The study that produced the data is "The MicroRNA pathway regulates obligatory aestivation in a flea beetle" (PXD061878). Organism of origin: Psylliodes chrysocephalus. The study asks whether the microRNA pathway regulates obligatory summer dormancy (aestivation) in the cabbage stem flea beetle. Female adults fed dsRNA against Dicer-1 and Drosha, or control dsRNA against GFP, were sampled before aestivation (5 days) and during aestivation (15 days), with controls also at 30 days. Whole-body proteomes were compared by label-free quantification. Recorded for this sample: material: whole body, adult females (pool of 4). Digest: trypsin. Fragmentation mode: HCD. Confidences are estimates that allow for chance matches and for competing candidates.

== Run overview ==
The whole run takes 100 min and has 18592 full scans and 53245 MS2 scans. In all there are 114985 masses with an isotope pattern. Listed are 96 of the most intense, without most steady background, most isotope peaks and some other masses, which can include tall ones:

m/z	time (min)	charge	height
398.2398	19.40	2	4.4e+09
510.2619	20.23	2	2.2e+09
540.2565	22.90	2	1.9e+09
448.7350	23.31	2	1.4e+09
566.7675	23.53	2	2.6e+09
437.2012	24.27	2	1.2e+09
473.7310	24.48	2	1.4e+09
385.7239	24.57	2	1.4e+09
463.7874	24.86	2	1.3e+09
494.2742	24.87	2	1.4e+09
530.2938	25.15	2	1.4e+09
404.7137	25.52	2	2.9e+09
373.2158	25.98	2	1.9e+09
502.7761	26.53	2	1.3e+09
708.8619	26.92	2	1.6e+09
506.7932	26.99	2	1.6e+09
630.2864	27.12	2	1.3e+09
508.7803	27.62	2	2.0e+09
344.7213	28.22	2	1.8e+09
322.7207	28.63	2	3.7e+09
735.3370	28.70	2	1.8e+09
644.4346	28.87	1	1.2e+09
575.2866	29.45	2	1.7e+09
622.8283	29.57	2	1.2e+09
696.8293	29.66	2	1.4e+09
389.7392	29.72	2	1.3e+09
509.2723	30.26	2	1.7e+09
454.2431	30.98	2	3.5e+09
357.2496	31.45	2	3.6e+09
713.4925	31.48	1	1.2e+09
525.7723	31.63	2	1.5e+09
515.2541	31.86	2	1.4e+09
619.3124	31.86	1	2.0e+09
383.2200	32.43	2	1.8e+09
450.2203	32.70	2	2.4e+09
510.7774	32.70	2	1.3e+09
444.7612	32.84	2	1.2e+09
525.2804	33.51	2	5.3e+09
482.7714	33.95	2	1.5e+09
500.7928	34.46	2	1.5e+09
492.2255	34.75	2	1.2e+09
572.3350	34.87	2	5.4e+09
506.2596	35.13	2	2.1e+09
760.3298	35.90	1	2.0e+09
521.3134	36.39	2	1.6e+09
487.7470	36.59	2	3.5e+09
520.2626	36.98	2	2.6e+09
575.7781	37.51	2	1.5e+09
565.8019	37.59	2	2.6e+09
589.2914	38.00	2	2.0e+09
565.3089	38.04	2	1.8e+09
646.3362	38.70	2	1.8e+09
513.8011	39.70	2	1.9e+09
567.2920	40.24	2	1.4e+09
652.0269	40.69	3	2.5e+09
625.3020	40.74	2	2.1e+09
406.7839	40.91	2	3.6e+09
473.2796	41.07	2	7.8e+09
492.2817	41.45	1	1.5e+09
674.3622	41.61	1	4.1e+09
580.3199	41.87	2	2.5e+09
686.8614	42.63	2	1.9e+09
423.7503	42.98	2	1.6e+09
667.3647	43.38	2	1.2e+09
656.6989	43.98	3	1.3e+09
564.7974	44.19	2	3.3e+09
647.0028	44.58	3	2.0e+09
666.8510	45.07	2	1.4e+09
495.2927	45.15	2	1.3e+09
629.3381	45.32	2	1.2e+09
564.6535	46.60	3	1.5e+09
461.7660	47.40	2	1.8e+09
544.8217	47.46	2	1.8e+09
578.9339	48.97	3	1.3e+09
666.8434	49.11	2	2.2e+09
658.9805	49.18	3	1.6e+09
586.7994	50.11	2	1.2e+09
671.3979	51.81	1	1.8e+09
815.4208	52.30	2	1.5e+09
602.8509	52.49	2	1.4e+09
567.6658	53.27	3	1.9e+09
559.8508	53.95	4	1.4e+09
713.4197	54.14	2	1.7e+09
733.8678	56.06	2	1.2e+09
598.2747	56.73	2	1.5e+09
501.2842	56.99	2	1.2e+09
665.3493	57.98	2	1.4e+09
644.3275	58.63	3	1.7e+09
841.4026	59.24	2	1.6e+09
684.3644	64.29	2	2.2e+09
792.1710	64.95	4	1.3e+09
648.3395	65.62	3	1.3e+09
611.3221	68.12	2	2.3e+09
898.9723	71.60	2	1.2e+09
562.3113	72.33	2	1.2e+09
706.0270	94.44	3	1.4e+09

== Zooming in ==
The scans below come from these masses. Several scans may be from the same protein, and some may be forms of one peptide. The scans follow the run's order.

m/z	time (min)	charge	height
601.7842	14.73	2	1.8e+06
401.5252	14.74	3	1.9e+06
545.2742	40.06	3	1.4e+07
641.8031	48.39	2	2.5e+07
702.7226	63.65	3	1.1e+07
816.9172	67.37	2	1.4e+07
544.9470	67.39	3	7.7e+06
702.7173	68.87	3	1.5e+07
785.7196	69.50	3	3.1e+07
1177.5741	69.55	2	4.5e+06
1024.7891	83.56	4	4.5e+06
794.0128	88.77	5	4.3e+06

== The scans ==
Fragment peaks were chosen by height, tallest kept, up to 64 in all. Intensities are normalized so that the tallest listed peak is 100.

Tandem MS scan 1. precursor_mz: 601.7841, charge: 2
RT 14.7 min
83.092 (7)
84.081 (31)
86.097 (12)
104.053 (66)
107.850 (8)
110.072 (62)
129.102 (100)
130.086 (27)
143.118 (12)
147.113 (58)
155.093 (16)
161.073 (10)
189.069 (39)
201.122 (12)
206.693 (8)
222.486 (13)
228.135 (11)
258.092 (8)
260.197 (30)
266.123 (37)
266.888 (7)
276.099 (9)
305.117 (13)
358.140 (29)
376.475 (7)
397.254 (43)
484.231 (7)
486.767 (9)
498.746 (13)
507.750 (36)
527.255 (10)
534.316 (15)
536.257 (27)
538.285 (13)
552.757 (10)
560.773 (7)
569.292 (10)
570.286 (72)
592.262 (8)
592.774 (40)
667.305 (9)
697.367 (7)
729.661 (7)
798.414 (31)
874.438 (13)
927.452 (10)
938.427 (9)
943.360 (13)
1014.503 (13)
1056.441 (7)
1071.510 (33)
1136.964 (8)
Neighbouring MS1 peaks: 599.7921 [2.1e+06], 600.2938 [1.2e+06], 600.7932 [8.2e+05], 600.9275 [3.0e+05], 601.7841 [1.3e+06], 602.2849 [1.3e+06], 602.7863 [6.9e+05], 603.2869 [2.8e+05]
Annotation: y1+ +K at 147.113 | y2+ +L at 260.197 | y3+ +H at 397.254 | y4+ +H at 534.316 | y5+ +Y at 697.367 | y6+ +T at 798.414 | y7+ +E at 927.452 | y8+ +S at 1014.503 | y8++ at 507.750 | y9+ +G at 1071.510 | y9++ at 536.257 | b2+ +MG at 189.069 | b3+ +S at 276.099 | b8+ at 943.360 | b9+ +L at 1056.441 | y1-H2O+ at 129.102 | y1-NH3+ at 130.086 | y8-H2O++ at 498.746 | y9-H2O++ at 527.255 | b3-H2O+ at 258.092 | a2+ at 161.073 | p-H2O++ at 592.774 | immonium K-NH3 at 84.081 | immonium L/I at 86.097 | immonium M at 104.053 | immonium H at 110.072
Peptide call: MGSETYHHLK
ID confidence: high
Source protein: Enolase (PSYICH_LOCUS1962, A0A9P0CL10)

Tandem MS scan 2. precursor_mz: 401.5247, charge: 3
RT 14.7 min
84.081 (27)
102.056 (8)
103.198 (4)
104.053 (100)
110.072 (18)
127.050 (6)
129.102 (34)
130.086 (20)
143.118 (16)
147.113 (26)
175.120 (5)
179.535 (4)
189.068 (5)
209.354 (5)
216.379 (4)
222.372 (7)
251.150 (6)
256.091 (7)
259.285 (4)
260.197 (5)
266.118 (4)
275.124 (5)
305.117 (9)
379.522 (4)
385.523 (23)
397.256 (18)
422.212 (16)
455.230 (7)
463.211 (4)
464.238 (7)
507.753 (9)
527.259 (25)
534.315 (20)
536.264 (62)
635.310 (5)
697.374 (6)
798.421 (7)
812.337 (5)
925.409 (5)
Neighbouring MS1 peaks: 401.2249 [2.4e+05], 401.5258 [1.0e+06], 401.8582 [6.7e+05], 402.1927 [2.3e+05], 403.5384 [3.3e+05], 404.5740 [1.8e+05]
Same neutral mass as scan 1, at another charge and at about the same time. The peaks in common include scan 1's y1+, y2+, y3+, y4+, y5+, y6+, y8++ and y9++.
Annotation: y1+ +K at 147.113 | y2+ +L at 260.197 | y3+ +H at 397.256 | y4+ +H at 534.315 | y5+ +Y at 697.374 | y6+ +T at 798.421 | y7++ +E at 464.238 | y8++ +S at 507.753 | y9++ +G at 536.264 | b2+ +MG at 189.068 | y1-H2O+ at 129.102 | y1-NH3+ at 130.086 | y7-H2O++ at 455.230 | y9-H2O++ at 527.259 | int HL at 251.150 | int HH at 275.124 | immonium K-NH3 at 84.081 | immonium E at 102.056 | immonium M at 104.053 | immonium H at 110.072
Peptide call: MGSETYHHLK
ID confidence: high
Source protein: Enolase (PSYICH_LOCUS1962, A0A9P0CL10)

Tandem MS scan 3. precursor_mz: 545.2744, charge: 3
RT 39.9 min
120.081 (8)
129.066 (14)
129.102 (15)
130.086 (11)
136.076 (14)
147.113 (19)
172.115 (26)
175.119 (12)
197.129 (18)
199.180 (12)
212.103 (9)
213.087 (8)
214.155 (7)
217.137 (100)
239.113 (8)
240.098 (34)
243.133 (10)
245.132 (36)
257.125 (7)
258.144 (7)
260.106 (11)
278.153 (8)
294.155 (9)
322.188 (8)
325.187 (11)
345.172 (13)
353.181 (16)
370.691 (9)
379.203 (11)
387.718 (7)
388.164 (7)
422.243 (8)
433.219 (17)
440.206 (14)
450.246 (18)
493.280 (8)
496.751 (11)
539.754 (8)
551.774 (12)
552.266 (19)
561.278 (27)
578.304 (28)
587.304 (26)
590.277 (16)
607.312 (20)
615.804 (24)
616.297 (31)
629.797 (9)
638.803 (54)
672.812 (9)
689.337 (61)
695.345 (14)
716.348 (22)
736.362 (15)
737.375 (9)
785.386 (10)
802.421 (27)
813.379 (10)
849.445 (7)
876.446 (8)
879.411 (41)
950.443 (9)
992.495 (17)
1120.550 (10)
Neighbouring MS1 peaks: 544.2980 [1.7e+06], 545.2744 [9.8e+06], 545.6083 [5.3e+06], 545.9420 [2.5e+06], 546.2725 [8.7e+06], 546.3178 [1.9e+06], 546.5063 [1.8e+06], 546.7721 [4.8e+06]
Annotation: y1+ +K at 147.113 | y2+ +M at 278.153 | y7+ at 813.379 | y8+ +H at 950.443 | y10++ +GA at 539.754 | y11++ +T at 590.277 | y12++ +P at 638.803 | y13++ +L at 695.345 | b2+ +MI at 245.132 | y1-H2O+ at 129.102 | y1-NH3+ at 130.086 | y12-H2O++ at 629.797 | a2+ at 217.137 | immonium F at 120.081
Peptide call: MILPTGAHSFTEAMK
ID confidence: high
Source protein: Enolase (PSYICH_LOCUS1962, A0A9P0CL10)

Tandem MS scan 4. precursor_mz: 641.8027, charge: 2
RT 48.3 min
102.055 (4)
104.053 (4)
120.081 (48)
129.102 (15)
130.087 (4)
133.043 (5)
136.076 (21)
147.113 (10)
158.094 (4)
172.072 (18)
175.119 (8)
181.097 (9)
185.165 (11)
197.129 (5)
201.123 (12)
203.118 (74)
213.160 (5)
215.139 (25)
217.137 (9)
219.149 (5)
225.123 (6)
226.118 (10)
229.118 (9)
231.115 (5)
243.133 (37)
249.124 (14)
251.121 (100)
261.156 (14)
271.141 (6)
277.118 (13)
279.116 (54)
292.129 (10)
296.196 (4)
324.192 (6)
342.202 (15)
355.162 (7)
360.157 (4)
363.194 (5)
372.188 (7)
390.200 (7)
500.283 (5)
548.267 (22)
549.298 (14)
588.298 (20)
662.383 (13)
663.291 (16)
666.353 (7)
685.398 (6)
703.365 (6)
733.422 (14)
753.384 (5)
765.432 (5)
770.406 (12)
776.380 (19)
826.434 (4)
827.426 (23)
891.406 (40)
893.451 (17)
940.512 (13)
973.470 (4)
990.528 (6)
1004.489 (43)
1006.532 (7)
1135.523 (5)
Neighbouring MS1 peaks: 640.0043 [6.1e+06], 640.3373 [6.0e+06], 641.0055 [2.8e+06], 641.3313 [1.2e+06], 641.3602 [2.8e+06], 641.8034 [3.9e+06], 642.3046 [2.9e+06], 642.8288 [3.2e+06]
Annotation: y1+ +K at 147.113 | y2+ +N at 261.156 | y3+ +E at 390.200 | y5+ +GT at 548.267 | y6+ +D at 663.291 | y7+ +L at 776.380 | y8+ +D at 891.406 | y9+ +I at 1004.489 | y10+ +M at 1135.523 | b2+ +FM at 279.116 | y1-H2O+ at 129.102 | y1-NH3+ at 130.087 | y3-H2O+ at 372.188 | a2+ at 251.121 | int ID-CO at 201.123 | int ID at 229.118 | int IDL at 342.202 | int MID at 360.157 | immonium E at 102.055 | immonium M at 104.053 | immonium F at 120.081
Peptide call: FMIDLDGTENK
ID confidence: high
Source protein: Enolase (PSYICH_LOCUS1962, A0A9P0CL10)

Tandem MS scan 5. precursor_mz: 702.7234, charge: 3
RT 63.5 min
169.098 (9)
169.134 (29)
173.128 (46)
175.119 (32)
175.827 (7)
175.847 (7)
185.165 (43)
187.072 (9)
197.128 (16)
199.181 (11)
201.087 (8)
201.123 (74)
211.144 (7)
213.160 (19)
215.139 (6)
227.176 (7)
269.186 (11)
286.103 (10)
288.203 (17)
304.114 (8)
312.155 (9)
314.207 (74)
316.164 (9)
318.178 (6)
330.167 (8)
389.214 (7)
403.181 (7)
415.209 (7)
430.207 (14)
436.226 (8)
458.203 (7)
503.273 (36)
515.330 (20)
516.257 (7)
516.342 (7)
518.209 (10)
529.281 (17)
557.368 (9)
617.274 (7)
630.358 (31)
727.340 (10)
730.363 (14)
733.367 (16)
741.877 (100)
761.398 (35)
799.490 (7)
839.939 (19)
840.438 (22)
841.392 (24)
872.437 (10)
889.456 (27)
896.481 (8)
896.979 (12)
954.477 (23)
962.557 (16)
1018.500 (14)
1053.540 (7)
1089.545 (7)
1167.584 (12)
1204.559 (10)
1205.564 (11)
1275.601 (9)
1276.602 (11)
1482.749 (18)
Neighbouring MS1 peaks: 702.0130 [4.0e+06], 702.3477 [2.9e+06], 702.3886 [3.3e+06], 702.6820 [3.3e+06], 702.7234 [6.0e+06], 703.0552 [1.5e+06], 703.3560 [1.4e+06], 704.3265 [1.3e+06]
Annotation: y3+ +GNK at 318.178 | y4+ +A at 389.214 | y8+ at 727.340 | y9+ +N at 841.392 | y10+ +I at 954.477 | y11+ +V at 1053.540 | y12+ +N at 1167.584 | y15+ +PAF at 1482.749 | y15++ at 741.877 | y17++ +PV at 839.939 | y18++ +L at 896.481 | b2+ +SL at 201.123 | b3+ +I at 314.207 | y15-NH3++ at 733.367 | a2+ at 173.128 | int PAF at 316.164 | int PAFN at 430.207 | int PAFNV at 529.281 | y17++ iso1 at 840.438 | y18++ iso1 at 896.979
Peptide call: SLILPVPAFNVINGGSHAGNK with an M+1 precursor
ID confidence: high
Source protein: Enolase (PSYICH_LOCUS1962, A0A9P0CL10)

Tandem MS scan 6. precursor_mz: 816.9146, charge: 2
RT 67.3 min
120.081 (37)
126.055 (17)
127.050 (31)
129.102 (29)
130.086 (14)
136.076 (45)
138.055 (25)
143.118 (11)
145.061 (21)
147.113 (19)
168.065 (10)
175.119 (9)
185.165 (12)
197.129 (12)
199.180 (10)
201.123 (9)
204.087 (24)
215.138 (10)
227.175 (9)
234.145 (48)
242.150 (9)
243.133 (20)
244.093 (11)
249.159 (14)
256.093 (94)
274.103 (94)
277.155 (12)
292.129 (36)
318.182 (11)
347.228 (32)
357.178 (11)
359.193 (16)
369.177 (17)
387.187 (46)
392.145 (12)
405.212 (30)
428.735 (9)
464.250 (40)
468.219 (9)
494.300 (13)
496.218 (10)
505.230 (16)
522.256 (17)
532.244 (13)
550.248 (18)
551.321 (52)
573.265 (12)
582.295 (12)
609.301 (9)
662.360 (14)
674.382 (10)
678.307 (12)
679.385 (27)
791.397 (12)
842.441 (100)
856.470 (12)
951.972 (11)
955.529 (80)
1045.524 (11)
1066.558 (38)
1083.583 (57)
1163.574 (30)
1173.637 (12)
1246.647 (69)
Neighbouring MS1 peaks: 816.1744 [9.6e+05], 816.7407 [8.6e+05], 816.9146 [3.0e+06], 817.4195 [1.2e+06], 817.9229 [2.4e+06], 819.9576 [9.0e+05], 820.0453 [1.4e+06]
Annotation: y1+ +K at 147.113 | y2+ +S at 234.145 | y3+ +I at 347.228 | y4+ +F at 494.300 | y5+ +G at 551.321 | y6+ +Q at 679.385 | y7+ +Y at 842.441 | y8+ +I at 955.529 | y9+ +Q at 1083.583 | y10+ +Y at 1246.647 | b2+ +GS at 145.061 | b3+ +E at 274.103 | b4+ +L at 387.187 | b5+ +Y at 550.248 | b6+ +Q at 678.307 | b7+ +I at 791.397 | y1-H2O+ at 129.102 | y1-NH3+ at 130.086 | y6-NH3+ at 662.360 | y9-NH3+ at 1066.558 | b2-H2O+ at 127.050 | b3-H2O+ at 256.093 | b4-H2O+ at 369.177 | b5-H2O+ at 532.244 | a4+ at 359.193 | a5+ at 522.256 | int IS at 201.123 | int EL-CO at 215.138 | int QI at 242.150 | int EL at 243.133 | int LY-CO at 249.159 | int LY at 277.155 | int YQ at 292.129 | int GFI at 318.182 | int LYQ at 405.212 | int YQGF at 496.218 | immonium F at 120.081 | immonium Y at 136.076
Peptide call: GSELYQIYQGFISK
ID confidence: high
Source protein: Enolase (PSYICH_LOCUS1962, A0A9P0CL10)

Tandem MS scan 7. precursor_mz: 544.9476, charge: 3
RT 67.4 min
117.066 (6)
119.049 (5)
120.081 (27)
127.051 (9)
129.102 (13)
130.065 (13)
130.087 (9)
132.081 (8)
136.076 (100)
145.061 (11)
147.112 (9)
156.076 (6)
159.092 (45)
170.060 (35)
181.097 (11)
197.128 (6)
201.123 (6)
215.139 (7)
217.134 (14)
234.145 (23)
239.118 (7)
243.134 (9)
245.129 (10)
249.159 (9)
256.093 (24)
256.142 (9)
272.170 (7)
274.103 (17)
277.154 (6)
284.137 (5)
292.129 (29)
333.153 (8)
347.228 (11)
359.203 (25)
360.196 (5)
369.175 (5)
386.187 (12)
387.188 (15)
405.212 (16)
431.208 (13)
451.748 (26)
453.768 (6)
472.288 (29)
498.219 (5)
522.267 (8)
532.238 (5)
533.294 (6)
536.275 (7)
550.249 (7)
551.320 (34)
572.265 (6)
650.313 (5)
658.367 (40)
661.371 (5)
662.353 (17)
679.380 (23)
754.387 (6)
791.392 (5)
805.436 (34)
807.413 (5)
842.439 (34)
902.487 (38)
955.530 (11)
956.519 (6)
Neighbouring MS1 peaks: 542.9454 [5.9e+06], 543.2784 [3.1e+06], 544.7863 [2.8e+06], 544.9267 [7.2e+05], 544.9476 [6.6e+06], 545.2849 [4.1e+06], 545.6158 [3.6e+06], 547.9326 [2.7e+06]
Same neutral mass as scan 6, at another charge and at about the same time. The peaks in common include scan 6's b7+, y1+, y2+, y3+, y5+, y6+, y7+ and y8+.
Annotation: y1+ +K at 147.112 | y2+ +S at 234.145 | y3+ +I at 347.228 | y5+ +GF at 551.320 | y6+ +Q at 679.380 | y7+ +Y at 842.439 | y8+ +I at 955.530 | b2+ +GS at 145.061 | b3+ +E at 274.103 | b4+ +L at 387.188 | b5+ +Y at 550.249 | b7+ +QI at 791.392 | y1-H2O+ at 129.102 | y1-NH3+ at 130.087 | y6-H2O+ at 661.371 | y6-NH3+ at 662.353 | y9-H2O++ at 533.294 | b2-H2O+ at 127.051 | b3-H2O+ at 256.093 | b4-H2O+ at 369.175 | b5-H2O+ at 532.238 | a2+ at 117.066 | int IS at 201.123 | int EL-CO at 215.139 | int EL at 243.134 | int LY-CO at 249.159 | int LY at 277.154 | int YQ at 292.129 | int QGF at 333.153 | int LYQ at 405.212 | immonium F at 120.081 | immonium Y at 136.076
Peptide call: GSELYQIYQGFISK
ID confidence: high
Source protein: Enolase (PSYICH_LOCUS1962, A0A9P0CL10)

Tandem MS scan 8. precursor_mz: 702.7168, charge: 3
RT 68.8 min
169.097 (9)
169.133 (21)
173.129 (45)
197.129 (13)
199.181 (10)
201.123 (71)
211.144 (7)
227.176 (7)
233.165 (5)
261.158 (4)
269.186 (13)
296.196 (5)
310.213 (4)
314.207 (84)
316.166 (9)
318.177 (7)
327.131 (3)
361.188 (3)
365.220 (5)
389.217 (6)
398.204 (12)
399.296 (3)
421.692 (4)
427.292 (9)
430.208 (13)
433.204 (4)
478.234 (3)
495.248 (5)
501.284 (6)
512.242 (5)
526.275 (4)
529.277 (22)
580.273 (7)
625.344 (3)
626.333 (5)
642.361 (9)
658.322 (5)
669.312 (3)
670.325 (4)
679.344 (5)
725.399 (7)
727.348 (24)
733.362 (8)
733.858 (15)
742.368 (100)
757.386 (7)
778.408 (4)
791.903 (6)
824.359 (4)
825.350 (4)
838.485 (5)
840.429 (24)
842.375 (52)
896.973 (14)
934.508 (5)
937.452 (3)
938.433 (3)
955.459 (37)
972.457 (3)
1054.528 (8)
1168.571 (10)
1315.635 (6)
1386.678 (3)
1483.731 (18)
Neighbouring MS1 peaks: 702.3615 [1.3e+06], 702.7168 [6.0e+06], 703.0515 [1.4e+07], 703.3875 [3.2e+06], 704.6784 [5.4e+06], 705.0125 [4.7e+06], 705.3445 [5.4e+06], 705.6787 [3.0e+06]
Annotation: y2+ +NK at 261.158 | y3+ +G at 318.177 | y4+ +A at 389.217 | y5+ +H at 526.275 | y7+ +GS at 670.325 | y8+ +G at 727.348 | y9+ +N[+0.9840] at 842.375 | y9++ at 421.692 | y10+ +I at 955.459 | y10++ at 478.234 | y11+ +V at 1054.528 | y12+ +N at 1168.571 | y13+ +F at 1315.635 | y13++ at 658.322 | y14+ +A at 1386.678 | y15+ +P at 1483.731 | y15++ at 742.368 | y16++ +V at 791.903 | y17++ +P at 840.429 | y18++ +L at 896.973 | b2+ +SL at 201.123 | b3+ +I at 314.207 | b4+ +L at 427.292 | y9-H2O+ at 824.359 | y9-NH3+ at 825.350 | y10-H2O+ at 937.452 | y10-NH3+ at 938.433 | y15-H2O++ at 733.362 | y15-NH3++ at 733.858 | b3-H2O+ at 296.196 | a2+ at 173.129 | a4+ at 399.296 | int PA at 169.097 | int PV-CO at 169.133 | int PV at 197.129 | int LI-CO at 199.181 | int LP at 211.144 | int LI at 227.176 | int LPV at 310.213 | int PAF at 316.166 | int FNV at 361.188 | int PVPA at 365.220 | int PAFN at 430.208 | int PAFNV at 529.277 | int PVPAFN at 626.333 | int PAFNVI at 642.361
Peptide call: SLILPVPAFNVIN[+0.9840]GGSHAGNK
ID confidence: high
Source protein: Enolase (PSYICH_LOCUS1962, A0A9P0CL10)

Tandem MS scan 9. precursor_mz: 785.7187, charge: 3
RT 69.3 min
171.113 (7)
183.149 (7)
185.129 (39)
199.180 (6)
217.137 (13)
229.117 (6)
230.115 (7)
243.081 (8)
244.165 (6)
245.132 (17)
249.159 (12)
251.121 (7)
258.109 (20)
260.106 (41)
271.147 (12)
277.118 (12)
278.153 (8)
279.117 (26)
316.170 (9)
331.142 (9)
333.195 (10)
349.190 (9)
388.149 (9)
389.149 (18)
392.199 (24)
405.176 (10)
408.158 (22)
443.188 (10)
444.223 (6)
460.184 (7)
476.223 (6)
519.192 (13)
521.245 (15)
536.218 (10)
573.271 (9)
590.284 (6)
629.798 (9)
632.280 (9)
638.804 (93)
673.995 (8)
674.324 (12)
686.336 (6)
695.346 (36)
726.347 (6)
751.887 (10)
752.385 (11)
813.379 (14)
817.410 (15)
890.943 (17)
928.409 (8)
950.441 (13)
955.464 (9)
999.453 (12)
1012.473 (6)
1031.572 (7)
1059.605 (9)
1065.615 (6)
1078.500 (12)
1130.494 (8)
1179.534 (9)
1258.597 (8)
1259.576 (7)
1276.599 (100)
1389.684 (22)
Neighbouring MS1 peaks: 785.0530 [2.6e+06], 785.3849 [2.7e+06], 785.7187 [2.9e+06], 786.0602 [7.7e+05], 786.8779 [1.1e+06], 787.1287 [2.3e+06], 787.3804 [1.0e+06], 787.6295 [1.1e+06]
Annotation: y2+ +MK at 278.153 | y3+ +A at 349.190 | y6+ +FTE at 726.347 | y7+ +S at 813.379 | y8+ +H at 950.441 | y10+ +GA at 1078.500 | y12+ +PT at 1276.599 | y12++ at 638.804 | y13+ +L at 1389.684 | y13++ at 695.346 | y14++ +I at 751.887 | y15++ +M at 817.410 | y16++ +F at 890.943 | y17++ +E at 955.464 | b2+ +LA at 185.129 | b3+ +M at 316.170 | b5+ +QE at 573.271 | y12-NH3+ at 1259.576 | y12-H2O++ at 629.798 | y13-H2O++ at 686.336 | int MI-CO at 217.137 | int TGA at 230.115 | int MI at 245.132 | int FM-CO at 251.121 | int QE at 258.109 | int MQ at 260.106 | int EF at 277.118 | int FM at 279.117 | int AMQ at 331.142 | int MQE at 389.149 | int FMI at 392.199 | int QEF at 405.176 | int EFM at 408.158 | int AMQE at 460.184 | int EFMI at 521.245 | int MQEF at 536.218 | y14++ iso1 at 752.385
Peptide call: LAMQEFMILPTGAHSFTEAMK with an M+2 precursor
ID confidence: high
Source protein: Enolase (PSYICH_LOCUS1962, A0A9P0CL10)

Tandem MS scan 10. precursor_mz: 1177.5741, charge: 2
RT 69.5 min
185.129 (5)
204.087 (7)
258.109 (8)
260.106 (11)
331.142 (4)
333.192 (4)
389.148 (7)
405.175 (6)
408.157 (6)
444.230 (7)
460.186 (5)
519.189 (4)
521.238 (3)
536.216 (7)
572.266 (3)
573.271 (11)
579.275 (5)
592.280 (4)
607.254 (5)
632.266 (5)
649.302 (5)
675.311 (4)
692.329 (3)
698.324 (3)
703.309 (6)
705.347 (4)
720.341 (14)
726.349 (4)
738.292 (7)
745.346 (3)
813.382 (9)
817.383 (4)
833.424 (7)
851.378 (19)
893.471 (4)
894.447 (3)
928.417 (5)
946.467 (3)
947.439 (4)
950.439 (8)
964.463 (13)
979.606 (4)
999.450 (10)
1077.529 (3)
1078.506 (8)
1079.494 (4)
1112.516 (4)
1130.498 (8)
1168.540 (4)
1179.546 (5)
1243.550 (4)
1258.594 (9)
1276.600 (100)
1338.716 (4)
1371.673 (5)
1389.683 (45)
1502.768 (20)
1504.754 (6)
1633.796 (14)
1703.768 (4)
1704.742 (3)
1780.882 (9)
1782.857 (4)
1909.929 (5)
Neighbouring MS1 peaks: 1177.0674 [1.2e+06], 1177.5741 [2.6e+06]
Annotation: y5+ at 579.275 | y6+ +F at 726.349 | y7+ +S at 813.382 | y8+ +H at 950.439 | y10+ +GA at 1078.506 | y11+ +T at 1179.546 | y12+ +P at 1276.600 | y13+ +L at 1389.683 | y14+ +I at 1502.768 | y15+ +M at 1633.796 | y16+ +F at 1780.882 | y17+ +E at 1909.929 | b2+ +LA at 185.129 | b4+ +MQ at 444.230 | b5+ +E at 573.271 | b6+ +F at 720.341 | b7+ +M at 851.378 | b8+ +I at 964.463 | y12-H2O+ at 1258.594 | y13-H2O+ at 1371.673 | b6-NH3+ at 703.309 | b8-H2O+ at 946.467 | b8-NH3+ at 947.439 | int QE at 258.109 | int MQ at 260.106 | int AMQ at 331.142 | int MQE at 389.148 | int QEF at 405.175 | int EFM at 408.157 | int AMQE at 460.186 | int MQEF at 536.216
Peptide call: LAMQEFMILPTGAHSFTEAMK with an M+1 precursor
ID confidence: high
Source protein: Enolase (PSYICH_LOCUS1962, A0A9P0CL10)

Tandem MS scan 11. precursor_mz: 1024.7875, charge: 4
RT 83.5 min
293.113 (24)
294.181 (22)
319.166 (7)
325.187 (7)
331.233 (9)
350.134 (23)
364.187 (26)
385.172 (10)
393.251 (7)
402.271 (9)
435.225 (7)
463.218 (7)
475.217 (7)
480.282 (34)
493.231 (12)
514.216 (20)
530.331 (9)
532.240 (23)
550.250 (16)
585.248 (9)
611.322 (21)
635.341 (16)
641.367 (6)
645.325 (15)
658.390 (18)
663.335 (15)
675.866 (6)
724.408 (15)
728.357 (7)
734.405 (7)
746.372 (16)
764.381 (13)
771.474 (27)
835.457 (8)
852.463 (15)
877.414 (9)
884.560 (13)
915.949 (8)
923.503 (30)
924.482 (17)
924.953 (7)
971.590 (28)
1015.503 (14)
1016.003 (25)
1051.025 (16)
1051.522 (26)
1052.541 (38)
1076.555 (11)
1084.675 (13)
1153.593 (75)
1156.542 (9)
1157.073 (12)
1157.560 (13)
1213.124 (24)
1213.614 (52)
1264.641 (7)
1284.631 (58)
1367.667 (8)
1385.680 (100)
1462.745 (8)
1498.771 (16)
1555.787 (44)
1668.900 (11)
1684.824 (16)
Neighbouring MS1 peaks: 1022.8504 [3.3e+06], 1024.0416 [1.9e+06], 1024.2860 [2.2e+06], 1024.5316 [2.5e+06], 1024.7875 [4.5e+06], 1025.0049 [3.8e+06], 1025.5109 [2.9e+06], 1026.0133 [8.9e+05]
Annotation: y3+ +IAK at 331.233 | y4+ +A at 402.271 | y5+ +Q at 530.331 | y6+ +Q at 658.390 | y7+ +I at 771.474 | y8+ +L at 884.560 | y9+ +S at 971.590 | y10+ +L at 1084.675 | b14++ at 734.405 | b20++ at 1015.503 | b21++ +A at 1051.025 | b24++ +PNI at 1213.124 | y6-NH3+ at 641.367 | b13-H2O++ at 675.866 | b20++ iso1 at 1016.003 | b21++ iso1 at 1051.522
Peptide call: KVIHTNFGLDATAVGDEGGFAPNIPSAEEALSLIQQAIAK with an M+3 precursor
ID confidence: low
Competing matches: KVIHTNFGLDATAVGDEGGFAPN[+0.9840]IPSAEEALSLIQQAIAK with an M+2 precursor - very low
Source protein: Enolase (PSYICH_LOCUS1962, A0A9P0CL10)

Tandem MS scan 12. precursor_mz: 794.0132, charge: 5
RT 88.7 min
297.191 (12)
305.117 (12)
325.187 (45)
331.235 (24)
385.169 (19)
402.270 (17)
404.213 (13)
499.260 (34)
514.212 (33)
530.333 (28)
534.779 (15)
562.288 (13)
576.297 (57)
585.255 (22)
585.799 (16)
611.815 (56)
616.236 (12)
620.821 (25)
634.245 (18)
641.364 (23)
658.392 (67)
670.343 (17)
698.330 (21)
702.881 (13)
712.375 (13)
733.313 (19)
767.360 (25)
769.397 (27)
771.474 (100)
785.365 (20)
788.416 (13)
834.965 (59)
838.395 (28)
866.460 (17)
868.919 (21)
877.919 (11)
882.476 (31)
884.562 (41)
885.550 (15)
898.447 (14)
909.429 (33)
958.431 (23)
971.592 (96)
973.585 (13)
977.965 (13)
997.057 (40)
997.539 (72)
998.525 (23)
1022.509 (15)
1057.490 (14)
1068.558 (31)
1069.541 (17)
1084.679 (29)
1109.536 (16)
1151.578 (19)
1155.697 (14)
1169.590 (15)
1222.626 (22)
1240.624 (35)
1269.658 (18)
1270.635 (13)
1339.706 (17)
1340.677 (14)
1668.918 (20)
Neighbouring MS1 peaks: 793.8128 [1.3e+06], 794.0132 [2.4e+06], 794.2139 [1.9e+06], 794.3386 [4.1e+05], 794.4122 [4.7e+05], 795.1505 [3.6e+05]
Annotation: y3+ +IAK at 331.235 | y4+ +A at 402.270 | y5+ +Q at 530.333 | y6+ +Q at 658.392 | y7+ +I at 771.474 | y8+ +L at 884.562 | y9+ +S at 971.592 | y10+ +L at 1084.679 | y11+ +A at 1155.697 | y16+ at 1668.918 | y16++ at 834.965 | y19++ +PNI at 997.057 | b6+ at 712.375 | b7+ +G at 769.397 | b8+ +L at 882.476 | b9++ +D at 499.260 | b10+ +A at 1068.558 | b10++ at 534.779 | b11+ +T at 1169.590 | b12+ +A at 1240.624 | b12++ at 620.821 | b13+ +V at 1339.706 | b13++ at 670.343 | b18++ at 877.919 | y6-NH3+ at 641.364 | b11-H2O+ at 1151.578 | b11-H2O++ at 576.297 | b12-H2O+ at 1222.626 | b12-H2O++ at 611.815 | b18-H2O++ at 868.919 | b20-H2O++ at 977.965 | int PNI at 325.187 | int PSAEE at 514.212 | int PSAEEA at 585.255
Peptide call: VIHTNFGLDATAVGDEGGFAPNIPSAEEALSLIQQAIAK with an M+1 precursor
ID confidence: high
Source protein: Enolase (PSYICH_LOCUS1962, A0A9P0CL10)

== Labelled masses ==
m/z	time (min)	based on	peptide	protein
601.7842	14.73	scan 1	MGSETYHHLK	Enolase (A0A9P0CL10)
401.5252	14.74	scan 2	MGSETYHHLK	Enolase (A0A9P0CL10)
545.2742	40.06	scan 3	MILPTGAHSFTEAMK	Enolase (A0A9P0CL10)
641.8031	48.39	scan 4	FMIDLDGTENK	Enolase (A0A9P0CL10)
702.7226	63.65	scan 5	SLILPVPAFNVINGGSHAGNK with an M+1 precursor	Enolase (A0A9P0CL10)
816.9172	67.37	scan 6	GSELYQIYQGFISK	Enolase (A0A9P0CL10)
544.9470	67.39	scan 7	GSELYQIYQGFISK	Enolase (A0A9P0CL10)
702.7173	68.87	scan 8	SLILPVPAFNVIN[+0.9840]GGSHAGNK	Enolase (A0A9P0CL10)
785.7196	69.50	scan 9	LAMQEFMILPTGAHSFTEAMK with an M+2 precursor	Enolase (A0A9P0CL10)
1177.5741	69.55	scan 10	LAMQEFMILPTGAHSFTEAMK with an M+1 precursor	Enolase (A0A9P0CL10)
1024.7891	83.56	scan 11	KVIHTNFGLDATAVGDEGGFAPNIPSAEEALSLIQQAIAK with an M+3 precursor (uncertain)	Enolase (A0A9P0CL10)
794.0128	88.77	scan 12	VIHTNFGLDATAVGDEGGFAPNIPSAEEALSLIQQAIAK with an M+1 precursor	Enolase (A0A9P0CL10)

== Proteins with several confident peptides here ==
- Scans 1, 2, 3, 4, 5, 6, 7, 8, 9, 10, 11 and 12: 8 peptides of Enolase (PSYICH_LOCUS1962, A0A9P0CL10). These scans cover residues 104-114, 153-244 and 285-298 of its 444 residues.